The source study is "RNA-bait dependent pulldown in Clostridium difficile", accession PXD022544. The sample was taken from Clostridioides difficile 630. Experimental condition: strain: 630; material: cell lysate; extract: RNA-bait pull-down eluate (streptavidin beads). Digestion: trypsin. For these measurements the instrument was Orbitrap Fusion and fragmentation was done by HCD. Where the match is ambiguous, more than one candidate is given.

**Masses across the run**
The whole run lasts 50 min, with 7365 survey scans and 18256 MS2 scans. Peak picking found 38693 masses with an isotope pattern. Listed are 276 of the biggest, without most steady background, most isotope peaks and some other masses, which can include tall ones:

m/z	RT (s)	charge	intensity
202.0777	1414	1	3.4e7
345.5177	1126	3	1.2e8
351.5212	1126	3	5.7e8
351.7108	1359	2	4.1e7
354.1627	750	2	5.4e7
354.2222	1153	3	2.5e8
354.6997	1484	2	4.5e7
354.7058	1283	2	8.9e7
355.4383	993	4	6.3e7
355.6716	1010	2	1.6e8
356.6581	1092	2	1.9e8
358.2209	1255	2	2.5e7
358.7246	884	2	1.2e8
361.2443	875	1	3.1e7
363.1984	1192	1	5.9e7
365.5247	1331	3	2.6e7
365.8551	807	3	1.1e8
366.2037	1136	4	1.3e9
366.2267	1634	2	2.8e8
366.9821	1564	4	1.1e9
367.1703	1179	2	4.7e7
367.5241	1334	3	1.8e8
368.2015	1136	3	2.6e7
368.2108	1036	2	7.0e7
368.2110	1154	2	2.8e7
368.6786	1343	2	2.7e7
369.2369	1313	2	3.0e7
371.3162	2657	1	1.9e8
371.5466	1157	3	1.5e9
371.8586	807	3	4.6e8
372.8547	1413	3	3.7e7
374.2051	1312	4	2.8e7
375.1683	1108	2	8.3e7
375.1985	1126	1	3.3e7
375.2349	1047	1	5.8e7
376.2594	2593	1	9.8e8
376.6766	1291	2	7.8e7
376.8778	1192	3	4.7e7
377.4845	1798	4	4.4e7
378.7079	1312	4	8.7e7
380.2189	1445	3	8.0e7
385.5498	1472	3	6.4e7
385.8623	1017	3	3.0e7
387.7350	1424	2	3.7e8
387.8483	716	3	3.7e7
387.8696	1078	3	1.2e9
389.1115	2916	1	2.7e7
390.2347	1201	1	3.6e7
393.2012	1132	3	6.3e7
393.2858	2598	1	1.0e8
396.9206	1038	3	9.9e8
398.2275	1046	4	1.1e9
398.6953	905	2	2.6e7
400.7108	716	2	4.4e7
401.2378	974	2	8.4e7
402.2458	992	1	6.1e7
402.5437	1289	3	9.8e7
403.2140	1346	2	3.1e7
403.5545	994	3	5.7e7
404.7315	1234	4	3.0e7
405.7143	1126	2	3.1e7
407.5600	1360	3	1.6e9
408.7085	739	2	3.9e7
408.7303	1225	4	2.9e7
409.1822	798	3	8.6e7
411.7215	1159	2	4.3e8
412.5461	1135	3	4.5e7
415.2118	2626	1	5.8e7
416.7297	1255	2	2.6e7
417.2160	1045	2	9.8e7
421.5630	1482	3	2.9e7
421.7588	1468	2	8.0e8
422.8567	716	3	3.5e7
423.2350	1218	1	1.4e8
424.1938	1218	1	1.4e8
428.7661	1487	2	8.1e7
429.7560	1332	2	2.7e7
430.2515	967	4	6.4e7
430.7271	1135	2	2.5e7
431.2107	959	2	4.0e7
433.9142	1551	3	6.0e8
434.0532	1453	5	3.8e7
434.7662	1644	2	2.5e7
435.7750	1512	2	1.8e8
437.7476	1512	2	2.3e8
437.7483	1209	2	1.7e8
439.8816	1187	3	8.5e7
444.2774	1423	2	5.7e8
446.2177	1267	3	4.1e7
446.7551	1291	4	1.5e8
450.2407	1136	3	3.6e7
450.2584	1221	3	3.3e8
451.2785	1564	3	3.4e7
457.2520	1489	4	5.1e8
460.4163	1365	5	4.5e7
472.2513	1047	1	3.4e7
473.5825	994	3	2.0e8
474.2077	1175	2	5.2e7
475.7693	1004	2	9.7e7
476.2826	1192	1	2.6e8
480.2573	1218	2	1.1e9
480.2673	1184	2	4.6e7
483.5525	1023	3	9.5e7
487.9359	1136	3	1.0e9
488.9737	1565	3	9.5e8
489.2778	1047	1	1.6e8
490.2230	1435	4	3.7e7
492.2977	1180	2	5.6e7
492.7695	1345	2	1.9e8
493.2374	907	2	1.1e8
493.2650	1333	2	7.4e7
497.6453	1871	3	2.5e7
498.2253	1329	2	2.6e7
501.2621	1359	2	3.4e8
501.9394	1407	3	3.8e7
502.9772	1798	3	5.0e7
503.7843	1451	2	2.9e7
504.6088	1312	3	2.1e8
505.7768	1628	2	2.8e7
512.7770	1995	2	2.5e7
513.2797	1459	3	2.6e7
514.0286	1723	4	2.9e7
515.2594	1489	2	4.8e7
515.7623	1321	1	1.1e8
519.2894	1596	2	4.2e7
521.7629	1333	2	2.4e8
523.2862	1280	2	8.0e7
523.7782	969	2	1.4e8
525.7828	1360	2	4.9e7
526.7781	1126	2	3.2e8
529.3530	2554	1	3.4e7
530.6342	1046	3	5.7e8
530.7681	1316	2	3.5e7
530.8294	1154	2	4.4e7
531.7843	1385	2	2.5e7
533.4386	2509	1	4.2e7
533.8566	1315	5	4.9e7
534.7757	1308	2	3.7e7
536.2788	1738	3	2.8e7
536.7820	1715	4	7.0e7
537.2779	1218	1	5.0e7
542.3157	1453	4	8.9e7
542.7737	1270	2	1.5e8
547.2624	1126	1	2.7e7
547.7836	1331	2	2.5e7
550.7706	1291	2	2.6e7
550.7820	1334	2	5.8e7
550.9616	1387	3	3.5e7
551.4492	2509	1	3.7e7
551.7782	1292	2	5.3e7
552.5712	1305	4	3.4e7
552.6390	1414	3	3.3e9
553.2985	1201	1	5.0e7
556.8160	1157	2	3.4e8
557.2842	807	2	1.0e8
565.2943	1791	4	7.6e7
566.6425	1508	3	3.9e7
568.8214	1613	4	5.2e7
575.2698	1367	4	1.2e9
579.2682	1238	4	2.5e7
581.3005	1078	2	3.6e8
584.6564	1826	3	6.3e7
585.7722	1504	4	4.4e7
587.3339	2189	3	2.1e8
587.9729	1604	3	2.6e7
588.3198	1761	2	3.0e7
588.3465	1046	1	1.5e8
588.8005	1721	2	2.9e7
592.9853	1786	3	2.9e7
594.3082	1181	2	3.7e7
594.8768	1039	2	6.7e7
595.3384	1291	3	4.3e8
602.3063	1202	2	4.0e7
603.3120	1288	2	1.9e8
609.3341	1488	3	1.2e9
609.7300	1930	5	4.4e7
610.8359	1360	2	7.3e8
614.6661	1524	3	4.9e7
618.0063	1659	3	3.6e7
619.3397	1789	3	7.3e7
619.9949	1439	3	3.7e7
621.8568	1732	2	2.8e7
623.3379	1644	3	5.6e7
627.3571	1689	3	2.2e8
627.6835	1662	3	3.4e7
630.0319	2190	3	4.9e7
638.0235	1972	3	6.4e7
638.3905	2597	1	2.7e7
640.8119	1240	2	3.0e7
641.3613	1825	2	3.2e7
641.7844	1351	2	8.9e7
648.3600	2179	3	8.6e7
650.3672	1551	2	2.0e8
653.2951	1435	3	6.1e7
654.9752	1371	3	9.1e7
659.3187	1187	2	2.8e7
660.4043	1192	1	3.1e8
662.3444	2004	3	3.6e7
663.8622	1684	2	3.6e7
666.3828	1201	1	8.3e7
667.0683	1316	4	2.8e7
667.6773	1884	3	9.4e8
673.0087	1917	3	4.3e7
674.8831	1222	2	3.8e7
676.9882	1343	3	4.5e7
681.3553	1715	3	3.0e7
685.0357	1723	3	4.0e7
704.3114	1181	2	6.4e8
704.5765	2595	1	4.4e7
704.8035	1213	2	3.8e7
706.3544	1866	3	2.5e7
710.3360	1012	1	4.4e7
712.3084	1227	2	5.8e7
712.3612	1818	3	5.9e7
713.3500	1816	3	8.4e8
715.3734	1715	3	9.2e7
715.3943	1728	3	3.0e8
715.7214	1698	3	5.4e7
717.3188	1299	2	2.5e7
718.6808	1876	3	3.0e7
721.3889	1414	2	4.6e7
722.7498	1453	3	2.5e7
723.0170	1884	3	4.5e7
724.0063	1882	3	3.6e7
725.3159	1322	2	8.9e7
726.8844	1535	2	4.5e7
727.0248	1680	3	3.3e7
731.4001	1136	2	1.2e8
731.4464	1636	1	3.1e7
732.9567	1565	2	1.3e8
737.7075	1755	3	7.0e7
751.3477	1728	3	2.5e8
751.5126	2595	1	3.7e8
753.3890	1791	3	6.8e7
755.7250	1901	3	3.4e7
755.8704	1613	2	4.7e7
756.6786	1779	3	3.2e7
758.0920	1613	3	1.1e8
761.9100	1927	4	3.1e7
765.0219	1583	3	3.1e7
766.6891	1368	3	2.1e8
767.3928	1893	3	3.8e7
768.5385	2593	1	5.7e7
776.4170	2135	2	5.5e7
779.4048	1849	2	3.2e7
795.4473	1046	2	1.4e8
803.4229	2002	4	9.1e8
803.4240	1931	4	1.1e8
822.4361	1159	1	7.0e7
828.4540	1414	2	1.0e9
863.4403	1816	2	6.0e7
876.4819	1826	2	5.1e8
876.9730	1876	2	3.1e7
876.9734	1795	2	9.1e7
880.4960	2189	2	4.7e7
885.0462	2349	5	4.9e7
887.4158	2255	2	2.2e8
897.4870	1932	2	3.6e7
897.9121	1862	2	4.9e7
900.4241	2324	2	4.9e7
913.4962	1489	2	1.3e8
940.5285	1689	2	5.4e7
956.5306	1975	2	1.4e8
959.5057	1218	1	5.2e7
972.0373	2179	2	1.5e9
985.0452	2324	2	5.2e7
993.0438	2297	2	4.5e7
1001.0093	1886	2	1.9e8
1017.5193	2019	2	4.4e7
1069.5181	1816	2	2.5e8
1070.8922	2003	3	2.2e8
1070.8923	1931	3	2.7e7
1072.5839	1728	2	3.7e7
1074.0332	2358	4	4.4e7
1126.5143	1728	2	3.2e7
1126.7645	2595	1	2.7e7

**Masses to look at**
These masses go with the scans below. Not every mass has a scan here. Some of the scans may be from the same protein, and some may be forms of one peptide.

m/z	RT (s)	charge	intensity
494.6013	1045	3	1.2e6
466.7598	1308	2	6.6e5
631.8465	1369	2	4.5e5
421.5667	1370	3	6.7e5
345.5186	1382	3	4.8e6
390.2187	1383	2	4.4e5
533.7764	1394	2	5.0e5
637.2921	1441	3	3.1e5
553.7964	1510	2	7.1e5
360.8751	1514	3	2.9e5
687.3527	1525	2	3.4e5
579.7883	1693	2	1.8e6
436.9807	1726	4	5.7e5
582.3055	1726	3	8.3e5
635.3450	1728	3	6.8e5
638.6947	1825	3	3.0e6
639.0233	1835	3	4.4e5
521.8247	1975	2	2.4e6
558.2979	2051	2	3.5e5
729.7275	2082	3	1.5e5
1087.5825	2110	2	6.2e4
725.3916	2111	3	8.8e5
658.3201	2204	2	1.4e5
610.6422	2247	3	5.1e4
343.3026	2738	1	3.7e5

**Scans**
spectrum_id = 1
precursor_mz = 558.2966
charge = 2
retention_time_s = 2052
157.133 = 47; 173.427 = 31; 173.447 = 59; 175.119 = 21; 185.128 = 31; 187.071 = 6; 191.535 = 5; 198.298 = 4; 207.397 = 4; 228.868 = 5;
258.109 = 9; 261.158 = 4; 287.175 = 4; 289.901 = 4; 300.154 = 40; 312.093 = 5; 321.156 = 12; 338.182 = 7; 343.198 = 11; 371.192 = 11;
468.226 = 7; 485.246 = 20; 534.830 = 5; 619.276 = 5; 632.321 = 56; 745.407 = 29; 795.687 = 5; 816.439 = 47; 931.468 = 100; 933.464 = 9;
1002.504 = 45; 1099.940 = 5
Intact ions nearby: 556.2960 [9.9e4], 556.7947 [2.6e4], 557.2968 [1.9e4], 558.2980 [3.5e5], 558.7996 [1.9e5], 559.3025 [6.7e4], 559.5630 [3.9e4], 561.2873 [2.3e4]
Assignments: 157.133 a2+; 175.119 y1+; 185.128 b2+; 187.071 internal AD; 258.109 internal ADA; 261.158 internal LF; 300.154 b3+; 321.156 y2-NH3+; 338.182 y2+; 343.198 a4+; 371.192 b4+; 468.226 y3-NH3+; 485.246 y3+; 632.321 y4+; 745.407 y5+; 816.439 y6+; 931.468 y7+; 1002.504 y8+
Shortlist:
1. LADALFFYR, firm

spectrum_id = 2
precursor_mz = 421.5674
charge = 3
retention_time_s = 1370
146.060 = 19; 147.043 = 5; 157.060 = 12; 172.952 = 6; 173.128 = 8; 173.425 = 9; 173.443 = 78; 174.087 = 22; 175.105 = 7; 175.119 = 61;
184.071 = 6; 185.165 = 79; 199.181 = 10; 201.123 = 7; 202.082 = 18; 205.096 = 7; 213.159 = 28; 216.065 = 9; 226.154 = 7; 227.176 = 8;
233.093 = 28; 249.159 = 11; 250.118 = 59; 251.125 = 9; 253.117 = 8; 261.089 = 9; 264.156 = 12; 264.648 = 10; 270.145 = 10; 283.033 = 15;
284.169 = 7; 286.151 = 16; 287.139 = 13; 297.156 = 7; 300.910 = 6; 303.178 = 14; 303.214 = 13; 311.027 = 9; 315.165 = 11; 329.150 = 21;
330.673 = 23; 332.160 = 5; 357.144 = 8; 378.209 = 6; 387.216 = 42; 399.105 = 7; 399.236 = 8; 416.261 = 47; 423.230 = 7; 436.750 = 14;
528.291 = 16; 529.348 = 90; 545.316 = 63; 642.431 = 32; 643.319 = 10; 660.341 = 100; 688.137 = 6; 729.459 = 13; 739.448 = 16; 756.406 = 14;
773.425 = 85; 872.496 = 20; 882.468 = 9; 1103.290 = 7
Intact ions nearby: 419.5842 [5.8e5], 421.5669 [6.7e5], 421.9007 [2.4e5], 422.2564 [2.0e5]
Assignments: 175.119 y1+; 185.165 internal IV-CO; 213.159 internal IV; 250.118 a2+; 261.089 b2-NH3+; 264.648 y4-NH3++; 303.214 y2+; 330.673 y5++; 378.209 y6-H2O++; 387.216 y6++; 436.750 y7++; 528.291 y4-NH3+; 545.316 y4+; 643.319 y5-NH3+; 660.341 y5+; 773.425 y6+; 872.496 y7+
Shortlist:
1. NYIVLDQNKR, firm

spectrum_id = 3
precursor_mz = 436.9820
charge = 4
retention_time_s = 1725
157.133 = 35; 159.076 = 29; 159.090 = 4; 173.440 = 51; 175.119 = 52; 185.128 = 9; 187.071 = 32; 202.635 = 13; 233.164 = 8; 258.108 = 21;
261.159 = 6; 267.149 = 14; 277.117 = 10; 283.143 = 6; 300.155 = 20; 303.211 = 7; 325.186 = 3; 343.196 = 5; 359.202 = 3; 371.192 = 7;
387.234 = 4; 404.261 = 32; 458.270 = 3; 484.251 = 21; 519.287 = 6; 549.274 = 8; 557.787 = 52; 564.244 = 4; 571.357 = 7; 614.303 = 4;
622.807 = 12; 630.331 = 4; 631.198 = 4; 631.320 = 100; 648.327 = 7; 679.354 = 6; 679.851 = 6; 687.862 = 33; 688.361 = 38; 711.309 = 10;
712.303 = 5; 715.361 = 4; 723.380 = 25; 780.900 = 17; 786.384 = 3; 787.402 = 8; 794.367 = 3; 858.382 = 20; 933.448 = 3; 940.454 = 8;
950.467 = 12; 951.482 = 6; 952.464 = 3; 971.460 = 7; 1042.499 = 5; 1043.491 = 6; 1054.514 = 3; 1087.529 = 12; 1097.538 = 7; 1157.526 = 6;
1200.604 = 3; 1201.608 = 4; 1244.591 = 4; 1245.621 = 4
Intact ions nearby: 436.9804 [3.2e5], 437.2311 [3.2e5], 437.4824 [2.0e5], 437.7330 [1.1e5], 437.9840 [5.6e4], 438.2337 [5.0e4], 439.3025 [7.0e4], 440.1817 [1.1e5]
Against scan 1, the neutral mass is about 629.32 Da heavier. Recurring here: scan 1's b2+, b3+, b4+ and y1+.
Assignments: 157.133 a2+; 159.076 internal AD-CO; 175.119 y1+; 185.128 b2+; 187.071 internal AD; 202.635 y3++; 233.164 internal LF-CO; 258.108 internal ADA; 261.159 internal LF; 300.155 b3+; 303.211 y2+; 343.196 a4+; 371.192 b4+; 387.234 y3-NH3+; 404.261 y3+; 484.251 y7++; 519.287 y4+; 549.274 y8-NH3++; 557.787 y8++; 564.244 internal YRED; 622.807 y9-NH3++; 631.320 y9++; 648.327 y5+; 679.354 y10-NH3++; 679.851 y10-NH3++ isotope; 687.862 y10++; 688.361 y10++ isotope; 723.380 y11++; 780.900 y12++; 787.402 y6-NH3+; 950.467 y7-NH3+; 1097.538 y8-NH3+
Shortlist:
1. LADALFFYREDTKR, firm

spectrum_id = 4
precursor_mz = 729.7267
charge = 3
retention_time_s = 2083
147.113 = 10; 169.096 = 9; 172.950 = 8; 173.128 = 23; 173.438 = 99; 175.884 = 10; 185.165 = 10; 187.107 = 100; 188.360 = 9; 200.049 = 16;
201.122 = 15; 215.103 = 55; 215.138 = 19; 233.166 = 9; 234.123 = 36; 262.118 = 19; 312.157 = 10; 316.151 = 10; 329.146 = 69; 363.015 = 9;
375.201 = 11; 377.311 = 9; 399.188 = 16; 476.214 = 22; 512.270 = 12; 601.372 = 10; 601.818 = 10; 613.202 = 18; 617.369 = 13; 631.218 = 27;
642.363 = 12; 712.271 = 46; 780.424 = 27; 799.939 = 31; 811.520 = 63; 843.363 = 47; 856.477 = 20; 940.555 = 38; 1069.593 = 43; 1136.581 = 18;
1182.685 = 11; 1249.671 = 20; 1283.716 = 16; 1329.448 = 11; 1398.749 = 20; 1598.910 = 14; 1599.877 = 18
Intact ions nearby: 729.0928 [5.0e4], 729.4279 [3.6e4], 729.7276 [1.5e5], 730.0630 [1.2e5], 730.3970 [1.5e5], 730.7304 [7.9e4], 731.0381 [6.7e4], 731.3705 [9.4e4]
Assignments: 147.113 y1+; 187.107 a2+; 201.122 y2-NH3+; 215.103 b2+; 215.138 internal TL; 234.123 internal NF-CO; 262.118 internal NF; 316.151 internal SID; 329.146 b3+; 375.201 internal NFI; 476.214 b4+; 601.372 y5+; 642.363 y11++; 799.939 y14++; 811.520 y7+; 856.477 y15++; 940.555 y8+; 1069.593 y9+; 1182.685 y10+; 1283.716 y11+; 1398.749 y12+
Shortlist:
1. DVNFISIDTLEEPLRVQAK, firm

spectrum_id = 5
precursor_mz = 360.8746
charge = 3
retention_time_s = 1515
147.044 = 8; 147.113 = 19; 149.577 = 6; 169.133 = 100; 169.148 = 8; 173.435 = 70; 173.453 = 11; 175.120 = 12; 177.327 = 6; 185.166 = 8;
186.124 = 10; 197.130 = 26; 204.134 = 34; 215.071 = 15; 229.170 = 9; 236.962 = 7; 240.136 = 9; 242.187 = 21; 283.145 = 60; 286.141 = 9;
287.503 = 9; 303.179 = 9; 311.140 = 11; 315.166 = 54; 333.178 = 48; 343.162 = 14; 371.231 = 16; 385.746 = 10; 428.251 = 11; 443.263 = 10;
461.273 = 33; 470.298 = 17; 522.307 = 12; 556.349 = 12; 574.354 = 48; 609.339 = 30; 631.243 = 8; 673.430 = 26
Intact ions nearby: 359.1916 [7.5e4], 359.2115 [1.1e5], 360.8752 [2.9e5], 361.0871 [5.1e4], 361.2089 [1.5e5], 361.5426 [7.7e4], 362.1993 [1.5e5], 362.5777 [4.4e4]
Assignments: 147.113 y1+; 169.133 internal PV-CO; 186.124 y2-H2O+; 197.130 internal PV; 204.134 y2+; 242.187 internal LK; 283.145 a2+; 311.140 b2+; 315.166 y3-H2O+; 333.178 y3+; 371.231 internal LKE; 385.746 y7++; 428.251 internal LKEG; 443.263 y4-H2O+; 461.273 y4+; 470.298 internal VLKE; 556.349 y5-H2O+; 574.354 y5+; 673.430 y6+
Shortlist:
1. YFPVLKEGK, firm

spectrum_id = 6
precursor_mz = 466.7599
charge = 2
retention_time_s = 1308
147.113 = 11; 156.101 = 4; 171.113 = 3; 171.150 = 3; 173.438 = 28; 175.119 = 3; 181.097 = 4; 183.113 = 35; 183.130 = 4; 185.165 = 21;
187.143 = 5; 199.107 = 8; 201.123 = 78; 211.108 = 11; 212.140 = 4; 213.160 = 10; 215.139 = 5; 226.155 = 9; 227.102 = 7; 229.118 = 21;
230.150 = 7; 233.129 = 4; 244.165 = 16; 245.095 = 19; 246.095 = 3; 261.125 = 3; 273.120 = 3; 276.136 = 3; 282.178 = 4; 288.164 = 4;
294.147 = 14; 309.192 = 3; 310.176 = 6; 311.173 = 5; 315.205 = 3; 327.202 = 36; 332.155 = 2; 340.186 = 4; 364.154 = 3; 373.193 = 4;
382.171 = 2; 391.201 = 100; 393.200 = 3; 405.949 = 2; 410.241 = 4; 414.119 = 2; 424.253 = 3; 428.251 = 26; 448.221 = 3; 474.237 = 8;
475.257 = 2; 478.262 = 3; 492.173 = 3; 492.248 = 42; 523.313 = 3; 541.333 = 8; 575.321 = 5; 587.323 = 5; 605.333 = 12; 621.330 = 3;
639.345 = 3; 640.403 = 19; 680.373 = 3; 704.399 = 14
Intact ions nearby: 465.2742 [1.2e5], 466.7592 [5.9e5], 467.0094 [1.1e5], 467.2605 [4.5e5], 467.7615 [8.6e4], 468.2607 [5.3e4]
Assignments: 147.113 y1+; 171.113 internal TP-CO; 181.097 internal TP-H2O; 185.165 internal VI-CO; 187.143 internal IT-CO; 199.107 internal TP; 201.123 a2+; 211.108 b2-H2O+; 213.160 internal VI; 215.139 internal IT; 229.118 b2+; 230.150 y2-CH4SO+; 245.095 internal PM(+15.99); 276.136 y2-H2O+; 294.147 y2+; 310.176 b3-H2O+; 327.202 y3-CH4SO+; 373.193 y3-H2O+; 391.201 y3+; 428.251 y4-CH4SO+; 474.237 y4-H2O+; 492.248 y4+; 541.333 y5-CH4SO+; 587.323 y5-H2O+; 605.333 y5+; 640.403 y6-CH4SO+; 704.399 y6+
Shortlist:
1. EVVITPM(+15.99)K, firm

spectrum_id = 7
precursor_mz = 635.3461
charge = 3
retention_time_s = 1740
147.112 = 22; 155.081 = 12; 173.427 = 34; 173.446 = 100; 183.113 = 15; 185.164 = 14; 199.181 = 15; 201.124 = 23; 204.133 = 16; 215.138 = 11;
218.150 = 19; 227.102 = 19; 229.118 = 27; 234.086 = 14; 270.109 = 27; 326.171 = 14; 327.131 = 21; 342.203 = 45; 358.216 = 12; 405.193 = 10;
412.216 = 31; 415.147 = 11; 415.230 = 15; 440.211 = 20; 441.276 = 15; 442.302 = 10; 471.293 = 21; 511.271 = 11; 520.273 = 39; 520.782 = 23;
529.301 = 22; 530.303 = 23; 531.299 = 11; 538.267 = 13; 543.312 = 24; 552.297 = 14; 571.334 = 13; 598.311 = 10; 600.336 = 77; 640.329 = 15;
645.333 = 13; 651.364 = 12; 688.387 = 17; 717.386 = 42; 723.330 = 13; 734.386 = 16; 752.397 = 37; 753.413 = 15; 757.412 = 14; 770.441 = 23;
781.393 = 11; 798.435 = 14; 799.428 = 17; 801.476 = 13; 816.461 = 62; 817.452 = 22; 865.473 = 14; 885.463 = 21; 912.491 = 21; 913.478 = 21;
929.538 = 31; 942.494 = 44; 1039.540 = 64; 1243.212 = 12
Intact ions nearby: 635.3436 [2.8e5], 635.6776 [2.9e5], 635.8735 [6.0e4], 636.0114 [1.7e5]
Assignments: 147.112 y1+; 201.124 y2-NH3+; 218.150 y2+; 270.109 internal PGD; 326.171 internal PEV; 327.131 internal PGDG; 440.211 internal PGDGI; 442.302 internal KVTL; 511.271 y11-H2O++; 520.273 y11++; 538.267 b4+; 543.312 y5+; 600.336 y6+; 734.386 b6-H2O+; 752.397 b6+; 753.413 y8-NH3+; 770.441 y8+; 865.473 b7+; 885.463 y9+; 942.494 y10+; 1039.540 y11+
Shortlist:
1. M(+15.99)YKVTLIPGDGIGPEVAK, firm

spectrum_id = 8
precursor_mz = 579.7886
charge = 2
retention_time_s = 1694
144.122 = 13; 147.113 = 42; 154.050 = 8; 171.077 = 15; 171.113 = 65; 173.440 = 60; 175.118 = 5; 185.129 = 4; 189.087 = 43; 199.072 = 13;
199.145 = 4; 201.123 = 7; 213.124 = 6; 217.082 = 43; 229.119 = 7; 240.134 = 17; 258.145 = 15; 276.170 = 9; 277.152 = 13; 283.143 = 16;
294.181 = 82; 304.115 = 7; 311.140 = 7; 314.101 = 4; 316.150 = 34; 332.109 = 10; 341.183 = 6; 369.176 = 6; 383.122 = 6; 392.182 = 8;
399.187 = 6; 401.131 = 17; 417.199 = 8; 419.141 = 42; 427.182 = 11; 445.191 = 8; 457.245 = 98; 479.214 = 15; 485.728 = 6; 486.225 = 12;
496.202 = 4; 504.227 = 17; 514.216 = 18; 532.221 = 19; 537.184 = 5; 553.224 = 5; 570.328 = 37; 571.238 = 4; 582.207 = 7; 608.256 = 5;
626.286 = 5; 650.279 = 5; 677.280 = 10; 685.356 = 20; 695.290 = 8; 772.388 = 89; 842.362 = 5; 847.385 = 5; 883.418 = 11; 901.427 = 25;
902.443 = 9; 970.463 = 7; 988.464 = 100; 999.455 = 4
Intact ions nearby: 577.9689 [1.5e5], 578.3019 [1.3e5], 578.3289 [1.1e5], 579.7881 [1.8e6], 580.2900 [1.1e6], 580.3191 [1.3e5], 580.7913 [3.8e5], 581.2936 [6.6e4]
Assignments: 147.113 y1+; 171.113 b2+; 189.087 internal SE-CO; 199.072 internal SE-H2O; 201.123 internal LS; 217.082 internal SE; 229.119 internal DI; 240.134 b3-H2O+; 258.145 b3+; 276.170 y2-H2O+; 277.152 y2-NH3+; 283.143 internal YF-CO; 294.181 y2+; 304.115 internal SES; 311.140 internal YF; 316.150 internal SDI; 332.109 internal ESD; 369.176 b4-H2O+; 392.182 internal DIY; 417.199 internal LSES; 419.141 internal SESD; 445.191 internal ESDI; 457.245 y3+; 479.214 internal SDIY; 485.728 y8-H2O++; 486.225 y8-NH3++; 570.328 y4+; 571.238 b6-H2O+; 685.356 y5+; 772.388 y6+; 847.385 b8-H2O+; 883.418 y7-H2O+; 901.427 y7+; 988.464 y8+
Shortlist:
1. GLSESDIYFK, firm

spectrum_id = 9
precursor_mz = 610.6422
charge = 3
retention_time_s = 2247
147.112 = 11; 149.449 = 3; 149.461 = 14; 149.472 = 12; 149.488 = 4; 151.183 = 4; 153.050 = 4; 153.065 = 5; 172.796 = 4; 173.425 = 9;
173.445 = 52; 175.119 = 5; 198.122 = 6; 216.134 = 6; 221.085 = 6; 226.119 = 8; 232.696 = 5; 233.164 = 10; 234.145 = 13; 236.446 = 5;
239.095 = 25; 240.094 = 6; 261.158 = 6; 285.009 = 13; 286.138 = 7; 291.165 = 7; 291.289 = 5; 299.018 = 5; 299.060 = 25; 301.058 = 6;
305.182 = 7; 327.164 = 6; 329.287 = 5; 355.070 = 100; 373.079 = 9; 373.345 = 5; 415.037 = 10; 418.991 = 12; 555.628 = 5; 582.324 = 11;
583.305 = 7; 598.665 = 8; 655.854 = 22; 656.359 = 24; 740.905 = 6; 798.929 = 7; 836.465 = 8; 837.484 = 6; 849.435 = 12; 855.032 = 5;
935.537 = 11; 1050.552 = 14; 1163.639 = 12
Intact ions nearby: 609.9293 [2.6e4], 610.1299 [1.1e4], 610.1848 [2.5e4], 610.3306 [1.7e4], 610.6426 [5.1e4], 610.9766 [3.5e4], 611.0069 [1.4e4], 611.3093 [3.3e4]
Assignments: 147.112 y1+; 216.134 y2-H2O+; 234.145 y2+; 305.182 y3+; 582.324 y10++; 655.854 y11++; 656.359 y11++ isotope; 740.905 y13++; 836.465 y7+; 935.537 y8+; 1050.552 y9+; 1163.639 y10+
Shortlist:
1. M(+15.99)SDGLFLDVFREVASK, firm

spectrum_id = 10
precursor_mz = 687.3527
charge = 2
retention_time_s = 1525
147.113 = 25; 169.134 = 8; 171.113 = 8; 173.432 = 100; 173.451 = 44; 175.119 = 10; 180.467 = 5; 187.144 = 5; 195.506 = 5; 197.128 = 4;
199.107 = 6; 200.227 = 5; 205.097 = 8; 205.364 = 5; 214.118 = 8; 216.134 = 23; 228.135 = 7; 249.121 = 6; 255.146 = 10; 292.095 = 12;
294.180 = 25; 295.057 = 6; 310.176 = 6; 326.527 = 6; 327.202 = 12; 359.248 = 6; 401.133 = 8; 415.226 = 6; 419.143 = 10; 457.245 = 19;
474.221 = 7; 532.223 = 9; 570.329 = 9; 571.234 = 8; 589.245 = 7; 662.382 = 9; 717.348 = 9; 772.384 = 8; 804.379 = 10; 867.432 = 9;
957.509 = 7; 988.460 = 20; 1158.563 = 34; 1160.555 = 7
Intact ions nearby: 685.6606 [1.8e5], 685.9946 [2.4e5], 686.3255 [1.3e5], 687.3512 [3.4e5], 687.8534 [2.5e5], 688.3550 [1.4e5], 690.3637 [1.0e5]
Against scan 8, the neutral mass is about 215.13 Da heavier. Recurring here: scan 8's y1+, y2+, y3+, y4+, y6+ and y8+.
Assignments: 147.113 y1+; 199.107 b2-NH3+; 216.134 b2+; 255.146 b3-H2O+; 294.180 y2+; 419.143 internal SESD; 457.245 y3+; 570.329 y4+; 772.384 y6+; 804.379 b8+; 988.460 y8+; 1158.563 y10+
Shortlist:
1. SKGLSESDIYFK, firm

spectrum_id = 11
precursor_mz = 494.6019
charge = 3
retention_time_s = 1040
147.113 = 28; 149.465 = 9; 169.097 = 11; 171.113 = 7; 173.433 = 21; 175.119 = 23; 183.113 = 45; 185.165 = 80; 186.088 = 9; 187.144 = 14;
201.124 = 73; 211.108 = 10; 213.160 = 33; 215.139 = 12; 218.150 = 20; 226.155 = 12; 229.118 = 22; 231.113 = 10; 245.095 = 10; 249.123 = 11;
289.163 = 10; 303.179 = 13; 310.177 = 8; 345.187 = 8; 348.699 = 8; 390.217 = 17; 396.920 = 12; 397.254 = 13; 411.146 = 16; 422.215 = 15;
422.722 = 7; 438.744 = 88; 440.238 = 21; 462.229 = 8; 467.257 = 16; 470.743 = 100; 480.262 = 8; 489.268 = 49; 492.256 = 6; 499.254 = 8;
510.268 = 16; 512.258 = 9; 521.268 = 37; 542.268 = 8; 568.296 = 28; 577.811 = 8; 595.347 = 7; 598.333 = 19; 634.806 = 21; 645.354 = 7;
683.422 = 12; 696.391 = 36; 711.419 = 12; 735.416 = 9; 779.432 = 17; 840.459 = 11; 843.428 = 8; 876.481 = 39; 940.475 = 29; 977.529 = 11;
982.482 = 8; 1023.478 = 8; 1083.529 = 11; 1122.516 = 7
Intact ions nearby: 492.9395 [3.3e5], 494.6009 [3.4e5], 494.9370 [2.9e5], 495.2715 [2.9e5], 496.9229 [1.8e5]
Compared with scan 6, this peptide measures about 549.28 Da heavier. The peaks in common include that scan's b2+. Shifted by that mass: that scan's y1+ to 696.391 (y5+ here), y2+ to 843.428 (y6+ here), y3+ to 940.475 (y7+ here).
Assignments: 175.119 y1+; 201.124 a2+; 211.108 b2-H2O+; 229.118 b2+; 303.179 y2+; 310.177 b3-H2O+; 348.699 y5++; 390.217 y6-CH4SO++; 422.215 y6++; 438.744 y7-CH4SO++; 440.238 y3+; 462.229 y7-NH3++; 470.743 y7++; 489.268 y8-CH4SO++; 512.258 y8-H2O++; 521.268 y8++; 568.296 y4+; 577.811 y9++; 696.391 y5+; 779.432 y6-CH4SO+; 843.428 y6+; 876.481 y7-CH4SO+; 940.475 y7+; 977.529 y8-CH4SO+
Shortlist:
1. EVVITPM(+15.99)KQHQR, firm

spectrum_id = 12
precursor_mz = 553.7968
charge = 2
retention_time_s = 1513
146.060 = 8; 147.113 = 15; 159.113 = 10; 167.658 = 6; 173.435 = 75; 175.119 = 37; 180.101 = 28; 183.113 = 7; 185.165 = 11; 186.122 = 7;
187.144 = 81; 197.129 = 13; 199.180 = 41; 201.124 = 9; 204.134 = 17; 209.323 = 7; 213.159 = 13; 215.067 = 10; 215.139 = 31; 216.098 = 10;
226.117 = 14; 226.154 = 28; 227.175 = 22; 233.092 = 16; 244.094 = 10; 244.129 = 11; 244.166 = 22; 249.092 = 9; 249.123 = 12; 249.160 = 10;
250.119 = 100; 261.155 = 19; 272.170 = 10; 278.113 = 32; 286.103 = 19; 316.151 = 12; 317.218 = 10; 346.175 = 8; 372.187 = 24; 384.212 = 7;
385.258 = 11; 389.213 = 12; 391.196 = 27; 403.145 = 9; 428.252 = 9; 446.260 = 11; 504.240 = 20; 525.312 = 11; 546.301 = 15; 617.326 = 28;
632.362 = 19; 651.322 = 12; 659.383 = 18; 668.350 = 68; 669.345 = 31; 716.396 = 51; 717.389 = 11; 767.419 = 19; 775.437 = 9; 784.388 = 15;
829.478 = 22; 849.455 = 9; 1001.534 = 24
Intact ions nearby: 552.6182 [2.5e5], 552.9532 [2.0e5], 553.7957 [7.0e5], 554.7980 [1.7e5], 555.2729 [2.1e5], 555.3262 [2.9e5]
Compared with scan 2, this peptide measures about 156.10 Da lighter. Moved by the same mass: that scan's y2+ to 147.113 (y1+ here), y4+ to 389.213 (y3+ here), y5+ to 504.240 (y4+ here), y6+ to 617.326 (y5+ here), y7+ to 716.396 (y6+ here).
Assignments: 147.113 y1+; 244.129 y2-NH3+; 250.119 a2+; 261.155 y2+; 278.113 b2+; 372.187 y3-NH3+; 389.213 y3+; 391.196 b3+; 504.240 y4+; 617.326 y5+; 716.396 y6+; 829.478 y7+
Shortlist:
1. NYIVLDQNK, firm

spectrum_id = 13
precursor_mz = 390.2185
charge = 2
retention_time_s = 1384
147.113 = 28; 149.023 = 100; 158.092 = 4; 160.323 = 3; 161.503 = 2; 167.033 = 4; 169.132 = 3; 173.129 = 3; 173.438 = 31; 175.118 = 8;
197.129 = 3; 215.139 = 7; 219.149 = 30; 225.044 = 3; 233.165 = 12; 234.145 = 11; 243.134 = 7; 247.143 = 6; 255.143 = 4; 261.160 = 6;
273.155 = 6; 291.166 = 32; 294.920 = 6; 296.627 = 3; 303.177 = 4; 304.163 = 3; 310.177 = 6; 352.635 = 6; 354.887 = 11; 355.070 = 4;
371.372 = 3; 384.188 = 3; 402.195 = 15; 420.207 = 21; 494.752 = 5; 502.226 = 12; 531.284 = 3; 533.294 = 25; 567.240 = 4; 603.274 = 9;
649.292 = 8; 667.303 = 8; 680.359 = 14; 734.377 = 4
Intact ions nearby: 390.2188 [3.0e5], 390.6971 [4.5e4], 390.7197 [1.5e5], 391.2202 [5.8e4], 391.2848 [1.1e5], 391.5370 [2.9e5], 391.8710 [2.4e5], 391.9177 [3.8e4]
Assignments: 147.113 y1+; 219.149 a2+; 234.145 y2+; 247.143 b2+; 273.155 y3-H2O+; 291.166 y3+; 402.195 y4-H2O+; 420.207 y4+; 533.294 y5+; 680.359 y6+
Shortlist:
1. VFLEGSK, firm

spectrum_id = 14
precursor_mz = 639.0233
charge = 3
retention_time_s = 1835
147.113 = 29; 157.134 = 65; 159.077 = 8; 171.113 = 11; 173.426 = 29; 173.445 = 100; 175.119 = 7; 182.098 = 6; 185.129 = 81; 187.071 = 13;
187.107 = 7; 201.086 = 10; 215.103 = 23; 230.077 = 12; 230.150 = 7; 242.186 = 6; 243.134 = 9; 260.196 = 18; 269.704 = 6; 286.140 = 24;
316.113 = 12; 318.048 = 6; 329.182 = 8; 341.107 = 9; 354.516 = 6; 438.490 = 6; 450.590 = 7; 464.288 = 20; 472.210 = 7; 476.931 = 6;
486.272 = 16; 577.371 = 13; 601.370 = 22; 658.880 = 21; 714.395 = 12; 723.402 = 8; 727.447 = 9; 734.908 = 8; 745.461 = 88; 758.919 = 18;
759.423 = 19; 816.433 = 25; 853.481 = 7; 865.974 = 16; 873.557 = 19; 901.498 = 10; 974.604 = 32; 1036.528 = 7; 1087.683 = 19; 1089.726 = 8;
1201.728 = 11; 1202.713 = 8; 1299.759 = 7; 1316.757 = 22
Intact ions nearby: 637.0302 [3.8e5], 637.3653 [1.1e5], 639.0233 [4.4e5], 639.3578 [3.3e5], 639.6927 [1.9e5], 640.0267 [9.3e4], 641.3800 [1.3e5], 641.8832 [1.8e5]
Assignments: 147.113 y1+; 157.134 a2+; 159.077 internal DA-CO; 171.113 internal AV; 185.129 b2+; 187.071 internal DA; 187.107 internal VD-CO; 201.086 internal AE; 215.103 internal VD; 230.077 internal N(+0.98)N; 230.150 internal TK; 242.186 y2-H2O+; 260.196 y2+; 286.140 internal AVD; 316.113 internal DAE; 329.182 internal NLT; 464.288 y4+; 486.272 internal PALGF; 577.371 y5+; 601.370 y11++; 658.880 y12++; 714.395 y13-H2O++; 723.402 y13++; 745.461 y7+; 758.919 y14++; 759.423 y14++ isotope; 816.433 y15++; 865.974 y16++; 873.557 y8+; 901.498 y17++; 974.604 y9+; 1087.683 y10+; 1201.728 y11+; 1316.757 y12+
Shortlist:
1. IAVDAEN(+0.98)NLTKPALGFIK, fair
2. IAVDAENN(+0.98)LTKPALGFIK, speculative

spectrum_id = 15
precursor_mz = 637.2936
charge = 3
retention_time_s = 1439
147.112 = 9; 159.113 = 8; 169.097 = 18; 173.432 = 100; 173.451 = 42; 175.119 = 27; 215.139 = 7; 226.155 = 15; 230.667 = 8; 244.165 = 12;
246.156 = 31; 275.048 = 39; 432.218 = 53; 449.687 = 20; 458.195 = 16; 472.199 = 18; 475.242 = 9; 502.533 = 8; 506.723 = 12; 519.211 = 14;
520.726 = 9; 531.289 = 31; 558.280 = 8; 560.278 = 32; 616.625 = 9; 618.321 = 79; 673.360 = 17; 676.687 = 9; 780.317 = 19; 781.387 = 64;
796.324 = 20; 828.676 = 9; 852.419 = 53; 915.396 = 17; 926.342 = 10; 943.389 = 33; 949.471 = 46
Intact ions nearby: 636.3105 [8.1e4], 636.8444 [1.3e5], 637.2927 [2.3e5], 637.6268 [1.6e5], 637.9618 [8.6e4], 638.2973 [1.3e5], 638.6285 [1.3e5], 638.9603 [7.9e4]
Assignments: no assignments
Shortlist: no reliable match

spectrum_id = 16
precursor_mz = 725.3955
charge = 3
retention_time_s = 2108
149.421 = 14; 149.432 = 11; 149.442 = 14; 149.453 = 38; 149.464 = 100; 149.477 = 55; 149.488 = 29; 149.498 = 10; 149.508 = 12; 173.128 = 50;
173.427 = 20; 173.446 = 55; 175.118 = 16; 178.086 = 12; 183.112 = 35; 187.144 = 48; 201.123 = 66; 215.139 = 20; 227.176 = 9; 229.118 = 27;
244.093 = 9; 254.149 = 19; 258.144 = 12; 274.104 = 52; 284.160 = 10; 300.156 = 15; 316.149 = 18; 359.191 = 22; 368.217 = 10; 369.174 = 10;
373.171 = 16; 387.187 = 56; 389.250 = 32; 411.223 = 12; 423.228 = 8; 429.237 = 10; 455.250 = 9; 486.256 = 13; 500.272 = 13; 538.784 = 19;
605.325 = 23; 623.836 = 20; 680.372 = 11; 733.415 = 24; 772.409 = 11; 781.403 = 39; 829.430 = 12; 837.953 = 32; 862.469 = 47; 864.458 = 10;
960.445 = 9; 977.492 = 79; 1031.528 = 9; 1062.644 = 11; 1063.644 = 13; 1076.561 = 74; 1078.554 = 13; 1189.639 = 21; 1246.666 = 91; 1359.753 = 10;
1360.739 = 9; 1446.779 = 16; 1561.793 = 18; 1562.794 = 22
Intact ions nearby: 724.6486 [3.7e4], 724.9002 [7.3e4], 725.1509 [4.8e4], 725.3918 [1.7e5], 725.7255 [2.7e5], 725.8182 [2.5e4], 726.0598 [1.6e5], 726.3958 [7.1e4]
Assignments: 173.128 a2+; 175.118 y1+; 183.112 b2-H2O+; 187.144 internal TI-CO; 201.123 b2+; 215.139 internal TI; 227.176 internal IL; 229.118 internal DI; 254.149 b3-H2O+; 258.144 internal EK; 274.104 internal SAD; 300.156 internal ADI; 316.149 internal LDS; 359.191 a4+; 369.174 b4-H2O+; 373.171 internal DEK; 387.187 b4+; 389.250 y3+; 423.228 y7-NH3++; 429.237 internal ILDS; 500.272 b5+; 538.784 y9++; 605.325 y5+; 623.836 y11++; 680.372 y12++; 733.415 y6+; 772.409 y14-H2O++; 781.403 y14++; 829.430 y15-NH3++; 837.953 y15++; 862.469 y7+; 977.492 y8+; 1076.561 y9+; 1189.639 y10+; 1246.666 y11+; 1359.753 y12+; 1446.779 y13+; 1561.793 y14+; 1562.794 y14+ isotope
Shortlist:
1. LSADILDSLGLVDEKTDTIR, good

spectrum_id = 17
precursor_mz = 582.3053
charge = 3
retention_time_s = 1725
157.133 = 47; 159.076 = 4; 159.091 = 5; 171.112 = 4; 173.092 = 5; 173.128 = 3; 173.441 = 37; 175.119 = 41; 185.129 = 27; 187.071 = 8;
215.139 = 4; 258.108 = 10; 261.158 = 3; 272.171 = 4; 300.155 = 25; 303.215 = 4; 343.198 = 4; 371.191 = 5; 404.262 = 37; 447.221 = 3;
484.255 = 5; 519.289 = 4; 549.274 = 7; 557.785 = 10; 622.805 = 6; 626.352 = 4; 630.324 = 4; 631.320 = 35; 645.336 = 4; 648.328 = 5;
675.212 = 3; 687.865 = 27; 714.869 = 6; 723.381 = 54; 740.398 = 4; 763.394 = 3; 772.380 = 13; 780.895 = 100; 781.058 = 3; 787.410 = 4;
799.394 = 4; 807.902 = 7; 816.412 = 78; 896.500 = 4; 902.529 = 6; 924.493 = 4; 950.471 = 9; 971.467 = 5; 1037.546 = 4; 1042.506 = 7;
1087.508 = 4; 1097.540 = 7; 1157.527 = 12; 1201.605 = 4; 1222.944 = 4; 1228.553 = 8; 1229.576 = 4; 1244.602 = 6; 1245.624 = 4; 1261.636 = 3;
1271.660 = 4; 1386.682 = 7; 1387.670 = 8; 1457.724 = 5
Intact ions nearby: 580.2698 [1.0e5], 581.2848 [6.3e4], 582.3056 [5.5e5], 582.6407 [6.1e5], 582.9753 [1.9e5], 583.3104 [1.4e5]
Same neutral mass as scan 3, in a different charge state and at about the same time. The peaks in common include scan 3's y4+, y5+, y7++, y8++, y9++, y10++, y11++ and y12++.
Assignments: 157.133 a2+; 159.076 internal AD-CO; 175.119 y1+; 185.129 b2+; 187.071 internal AD; 258.108 internal ADA; 261.158 internal LF; 300.155 b3+; 303.215 y2+; 343.198 a4+; 371.191 b4+; 404.262 y3+; 447.221 internal DALF; 484.255 y7++; 519.289 y4+; 549.274 y8-NH3++; 557.785 y8++; 622.805 y9-NH3++; 630.324 y5-H2O+; 631.320 y9++; 648.328 y5+; 687.865 y10++; 714.869 y11-NH3++; 723.381 y11++; 772.380 y12-NH3++; 780.895 y12++; 787.410 y6-NH3+; 807.902 y13-NH3++; 816.412 y13++; 950.471 y7-NH3+; 1097.540 y8-NH3+; 1244.602 y9-NH3+; 1261.636 y9+
Shortlist:
1. LADALFFYREDTKR, firm

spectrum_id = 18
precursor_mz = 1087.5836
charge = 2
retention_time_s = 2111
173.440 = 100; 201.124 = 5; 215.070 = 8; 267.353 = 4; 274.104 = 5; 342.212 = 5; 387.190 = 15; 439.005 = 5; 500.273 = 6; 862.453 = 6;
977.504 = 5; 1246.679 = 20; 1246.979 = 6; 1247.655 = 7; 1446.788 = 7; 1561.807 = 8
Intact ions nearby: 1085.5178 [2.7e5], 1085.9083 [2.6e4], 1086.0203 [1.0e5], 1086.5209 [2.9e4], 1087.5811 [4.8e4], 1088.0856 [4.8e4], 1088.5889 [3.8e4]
The same neutral mass as scan 16, at another charge and at about the same time. The peaks in common include scan 16's b2+, b4+, b5+, y7+, y8+, y11+, y13+ and y14+.
Assignments: 201.124 b2+; 274.104 internal SAD; 387.190 b4+; 500.273 b5+; 862.453 y7+; 977.504 y8+; 1246.679 y11+; 1446.788 y13+; 1561.807 y14+
Shortlist:
1. LSADILDSLGLVDEKTDTIR, good

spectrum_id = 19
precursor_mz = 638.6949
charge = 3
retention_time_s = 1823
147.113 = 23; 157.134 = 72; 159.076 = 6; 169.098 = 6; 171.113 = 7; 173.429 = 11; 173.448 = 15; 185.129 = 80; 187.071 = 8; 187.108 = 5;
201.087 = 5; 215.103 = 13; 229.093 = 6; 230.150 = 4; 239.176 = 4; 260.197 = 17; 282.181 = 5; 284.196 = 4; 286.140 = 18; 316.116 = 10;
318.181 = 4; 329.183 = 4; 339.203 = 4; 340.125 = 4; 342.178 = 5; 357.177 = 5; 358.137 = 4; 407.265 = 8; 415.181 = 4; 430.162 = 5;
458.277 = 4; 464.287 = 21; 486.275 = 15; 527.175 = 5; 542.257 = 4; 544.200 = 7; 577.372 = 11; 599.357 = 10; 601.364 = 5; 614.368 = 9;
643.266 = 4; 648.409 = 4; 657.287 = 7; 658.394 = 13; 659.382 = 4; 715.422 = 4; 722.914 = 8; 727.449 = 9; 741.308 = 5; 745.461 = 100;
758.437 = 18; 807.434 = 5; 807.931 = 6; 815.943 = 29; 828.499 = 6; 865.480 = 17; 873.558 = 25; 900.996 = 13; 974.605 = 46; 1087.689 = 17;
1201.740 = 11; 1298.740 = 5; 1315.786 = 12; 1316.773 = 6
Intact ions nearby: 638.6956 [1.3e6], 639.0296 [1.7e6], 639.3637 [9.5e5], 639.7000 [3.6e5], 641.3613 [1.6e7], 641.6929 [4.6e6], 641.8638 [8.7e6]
Assignments: 147.113 y1+; 157.134 a2+; 159.076 internal DA-CO; 169.098 internal PA; 171.113 internal AV; 185.129 b2+; 187.071 internal DA; 187.108 internal VD-CO; 201.087 internal AE; 215.103 internal VD; 229.093 internal NN; 230.150 internal TK; 260.197 y2+; 282.181 internal PAL; 284.196 b3+; 286.140 internal AVD; 316.116 internal DAE; 318.181 internal LGF; 329.183 internal NLT; 339.203 internal PALG; 340.125 internal ENN-H2O; 342.178 internal NNL; 357.177 internal AVDA; 358.137 internal ENN; 407.265 y3+; 415.181 internal VDAE; 464.287 y4+; 486.275 internal PALGF; 577.372 y5+; 599.357 internal PALGFI; 601.364 y11++; 648.409 y6+; 658.394 y12++; 722.914 y13++; 745.461 y7+; 758.437 y14++; 807.434 y15-NH3++; 807.931 y15-NH3++ isotope; 815.943 y15++; 865.480 y16++; 873.558 y8+; 900.996 y17++; 974.605 y9+; 1087.689 y10+; 1201.740 y11+; 1298.740 y12-NH3+; 1315.786 y12+
Shortlist:
1. IAVDAENNLTKPALGFIK, firm

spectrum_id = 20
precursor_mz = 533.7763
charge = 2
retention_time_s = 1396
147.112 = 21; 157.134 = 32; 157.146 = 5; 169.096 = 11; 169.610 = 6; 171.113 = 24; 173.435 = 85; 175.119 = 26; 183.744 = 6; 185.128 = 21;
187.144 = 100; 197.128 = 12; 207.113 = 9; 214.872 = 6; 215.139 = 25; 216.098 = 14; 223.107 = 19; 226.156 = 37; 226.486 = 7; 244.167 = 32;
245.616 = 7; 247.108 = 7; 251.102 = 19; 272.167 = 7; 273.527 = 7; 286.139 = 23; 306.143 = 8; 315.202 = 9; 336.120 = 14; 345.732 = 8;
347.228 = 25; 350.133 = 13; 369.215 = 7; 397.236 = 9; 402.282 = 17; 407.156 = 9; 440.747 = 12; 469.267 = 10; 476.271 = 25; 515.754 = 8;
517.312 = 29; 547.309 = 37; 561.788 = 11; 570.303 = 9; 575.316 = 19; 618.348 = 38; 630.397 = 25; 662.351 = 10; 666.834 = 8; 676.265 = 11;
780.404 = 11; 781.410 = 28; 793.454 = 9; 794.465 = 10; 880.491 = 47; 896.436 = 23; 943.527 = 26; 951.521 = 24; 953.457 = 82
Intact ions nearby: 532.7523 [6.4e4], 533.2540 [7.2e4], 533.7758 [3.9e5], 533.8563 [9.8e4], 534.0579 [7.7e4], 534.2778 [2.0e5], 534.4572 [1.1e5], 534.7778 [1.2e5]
Assignments: 147.112 y1+; 171.113 b2+; 286.139 b3+; 306.143 internal YAA; 336.120 internal GDY; 347.228 y3+; 350.133 internal DYA; 407.156 internal GDYA; 476.271 y4+; 547.309 y5+; 618.348 y6+; 781.410 y7+; 896.436 y8+; 953.457 y9+
Shortlist:
1. IGDYAAESIK, firm
Likely interfering peptide: LASYLDKVR, charge 2, m/z 532.81; its peaks: 175.119 y1+; 185.128 b2+; 402.282 y3+; 517.312 y4+; 630.397 y5+; 793.454 y6+; 880.491 y7+; 951.521 y8+

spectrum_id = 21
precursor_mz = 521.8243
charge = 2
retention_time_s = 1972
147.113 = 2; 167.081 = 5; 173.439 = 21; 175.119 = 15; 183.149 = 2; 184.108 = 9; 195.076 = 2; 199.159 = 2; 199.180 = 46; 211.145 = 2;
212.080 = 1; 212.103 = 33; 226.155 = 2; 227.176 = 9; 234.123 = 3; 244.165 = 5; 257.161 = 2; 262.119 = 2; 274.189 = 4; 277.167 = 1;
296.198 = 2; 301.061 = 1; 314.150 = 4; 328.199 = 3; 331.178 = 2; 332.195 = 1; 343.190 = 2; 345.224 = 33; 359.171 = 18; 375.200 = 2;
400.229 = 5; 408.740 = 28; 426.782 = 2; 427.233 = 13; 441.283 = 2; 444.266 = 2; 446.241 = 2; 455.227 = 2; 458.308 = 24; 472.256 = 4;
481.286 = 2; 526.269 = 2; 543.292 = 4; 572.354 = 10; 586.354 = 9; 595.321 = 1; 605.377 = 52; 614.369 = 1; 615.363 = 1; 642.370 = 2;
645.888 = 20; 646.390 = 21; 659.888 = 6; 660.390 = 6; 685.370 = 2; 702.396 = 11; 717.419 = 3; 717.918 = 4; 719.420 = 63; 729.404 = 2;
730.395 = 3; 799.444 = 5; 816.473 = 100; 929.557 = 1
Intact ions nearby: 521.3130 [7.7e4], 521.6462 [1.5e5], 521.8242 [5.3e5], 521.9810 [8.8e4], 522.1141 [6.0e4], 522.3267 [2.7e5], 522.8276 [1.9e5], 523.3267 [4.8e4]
Assignments: 175.119 y1+; 183.149 internal LP-CO; 184.108 internal PN-CO; 199.180 a2+; 211.145 internal LP; 212.103 internal PN; 227.176 b2+; 234.123 internal NF-CO; 257.161 y2-NH3+; 262.119 internal NF; 274.189 y2+; 328.199 y3-NH3+; 332.195 internal FIA; 345.224 y3+; 359.171 internal PNF; 375.200 internal NFI; 400.229 y7-NH3++; 408.740 y7++; 441.283 y4-NH3+; 446.241 internal NFIA; 458.308 y4+; 472.256 internal LPNF; 543.292 internal PNFIA; 605.377 y5+; 702.396 y6-NH3+; 719.420 y6+; 799.444 y7-NH3+; 816.473 y7+; 929.557 y8+
Shortlist:
1. LLPNFIAVR, firm

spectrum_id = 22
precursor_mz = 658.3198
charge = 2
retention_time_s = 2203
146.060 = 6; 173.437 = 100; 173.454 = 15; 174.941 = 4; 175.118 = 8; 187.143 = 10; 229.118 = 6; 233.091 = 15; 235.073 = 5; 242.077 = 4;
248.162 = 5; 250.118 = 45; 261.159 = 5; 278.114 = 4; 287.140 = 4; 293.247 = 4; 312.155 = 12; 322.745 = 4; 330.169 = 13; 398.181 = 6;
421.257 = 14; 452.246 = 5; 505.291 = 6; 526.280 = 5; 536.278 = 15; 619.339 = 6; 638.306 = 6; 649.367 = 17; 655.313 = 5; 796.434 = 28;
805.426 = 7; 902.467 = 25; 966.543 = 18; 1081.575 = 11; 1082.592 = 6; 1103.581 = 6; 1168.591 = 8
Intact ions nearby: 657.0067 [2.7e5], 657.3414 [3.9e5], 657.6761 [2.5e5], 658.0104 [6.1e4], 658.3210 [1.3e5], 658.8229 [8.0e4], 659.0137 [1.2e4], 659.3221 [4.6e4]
Compared with scan 9, the neutral mass is about 514.28 Da lighter. Shifted by that mass: scan 9's y8+ to 421.257 (y3+ here), y9+ to 536.278 (y4+ here), y10+ to 649.367 (y5+ here).
Assignments: 175.118 y1+; 235.073 b2+; 421.257 y3+; 536.278 y4+; 649.367 y5+; 796.434 y6+; 966.543 y8+; 1081.575 y9+; 1168.591 y10+
Shortlist:
1. M(+15.99)SDGLFLDVFR, firm

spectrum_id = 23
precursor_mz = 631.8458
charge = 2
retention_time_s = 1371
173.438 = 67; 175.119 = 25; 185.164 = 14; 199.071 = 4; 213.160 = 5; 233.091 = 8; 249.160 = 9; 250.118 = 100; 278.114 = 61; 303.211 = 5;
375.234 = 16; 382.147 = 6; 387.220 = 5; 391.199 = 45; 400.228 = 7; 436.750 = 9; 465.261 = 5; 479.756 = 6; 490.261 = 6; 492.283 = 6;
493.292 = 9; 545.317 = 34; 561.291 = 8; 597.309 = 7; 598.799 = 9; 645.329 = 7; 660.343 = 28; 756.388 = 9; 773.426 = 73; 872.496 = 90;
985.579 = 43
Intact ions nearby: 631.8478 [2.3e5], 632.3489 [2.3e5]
Same neutral mass as scan 2, at another charge and at about the same time. Recurring here: that scan's y1+, y2+, y4+, y5+, y6+, y6++, y7+ and y7++.
Assignments: 175.119 y1+; 185.164 internal IV-CO; 213.160 internal IV; 250.118 a2+; 278.114 b2+; 303.211 y2+; 387.220 y6++; 391.199 b3+; 400.228 y3-NH3+; 436.750 y7++; 490.261 b4+; 493.292 y8++; 545.317 y4+; 660.343 y5+; 773.426 y6+; 872.496 y7+; 985.579 y8+
Shortlist:
1. NYIVLDQNKR, firm

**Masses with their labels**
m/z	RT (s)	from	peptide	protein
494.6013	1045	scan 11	EVVITPM(+15.99)KQHQR	glyS
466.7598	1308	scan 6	EVVITPM(+15.99)K	glyS
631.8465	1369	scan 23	NYIVLDQNKR	glyS
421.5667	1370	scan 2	NYIVLDQNKR	glyS
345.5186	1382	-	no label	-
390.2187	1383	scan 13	VFLEGSK	icd
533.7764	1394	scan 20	IGDYAAESIK	icd
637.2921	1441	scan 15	no label	-
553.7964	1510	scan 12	NYIVLDQNK	glyS
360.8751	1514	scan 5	YFPVLKEGK	glyS
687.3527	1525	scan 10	SKGLSESDIYFK	glyS
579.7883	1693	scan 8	GLSESDIYFK	glyS
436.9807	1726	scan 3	LADALFFYREDTKR	glyS
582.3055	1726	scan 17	LADALFFYREDTKR	glyS
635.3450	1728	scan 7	M(+15.99)YKVTLIPGDGIGPEVAK	icd
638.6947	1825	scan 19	IAVDAENNLTKPALGFIK	glyS
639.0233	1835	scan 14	IAVDAEN(+0.98)NLTKPALGFIK (site uncertain)	glyS
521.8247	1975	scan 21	LLPNFIAVR	glyS
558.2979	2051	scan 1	LADALFFYR	glyS
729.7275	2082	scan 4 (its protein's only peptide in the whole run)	DVNFISIDTLEEPLRVQAK	mnmA (rests on one peptide)
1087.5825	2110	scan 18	LSADILDSLGLVDEKTDTIR	glyS
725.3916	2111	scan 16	LSADILDSLGLVDEKTDTIR	glyS
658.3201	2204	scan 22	M(+15.99)SDGLFLDVFR	icd
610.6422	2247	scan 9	M(+15.99)SDGLFLDVFREVASK	icd
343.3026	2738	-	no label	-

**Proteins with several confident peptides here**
- Scans 1, 2, 3, 5, 6, 8, 10, 11, 12, 14, 16, 17, 18, 19, 21 and 23: 12 peptides of Glycine--tRNA ligase beta subunit (glyS, Q182B8). These scans cover residues 78-107, 211-220, 273-302, 324-337 and 368-387 of its 688 residues.
- Scans 7, 9, 13, 20 and 22: 5 peptides of Isocitrate dehydrogenase NAD-dependent (icd, Q18A33). These scans cover residues 1-18, 130-139, 176-191 and 302-308 of its 331 residues.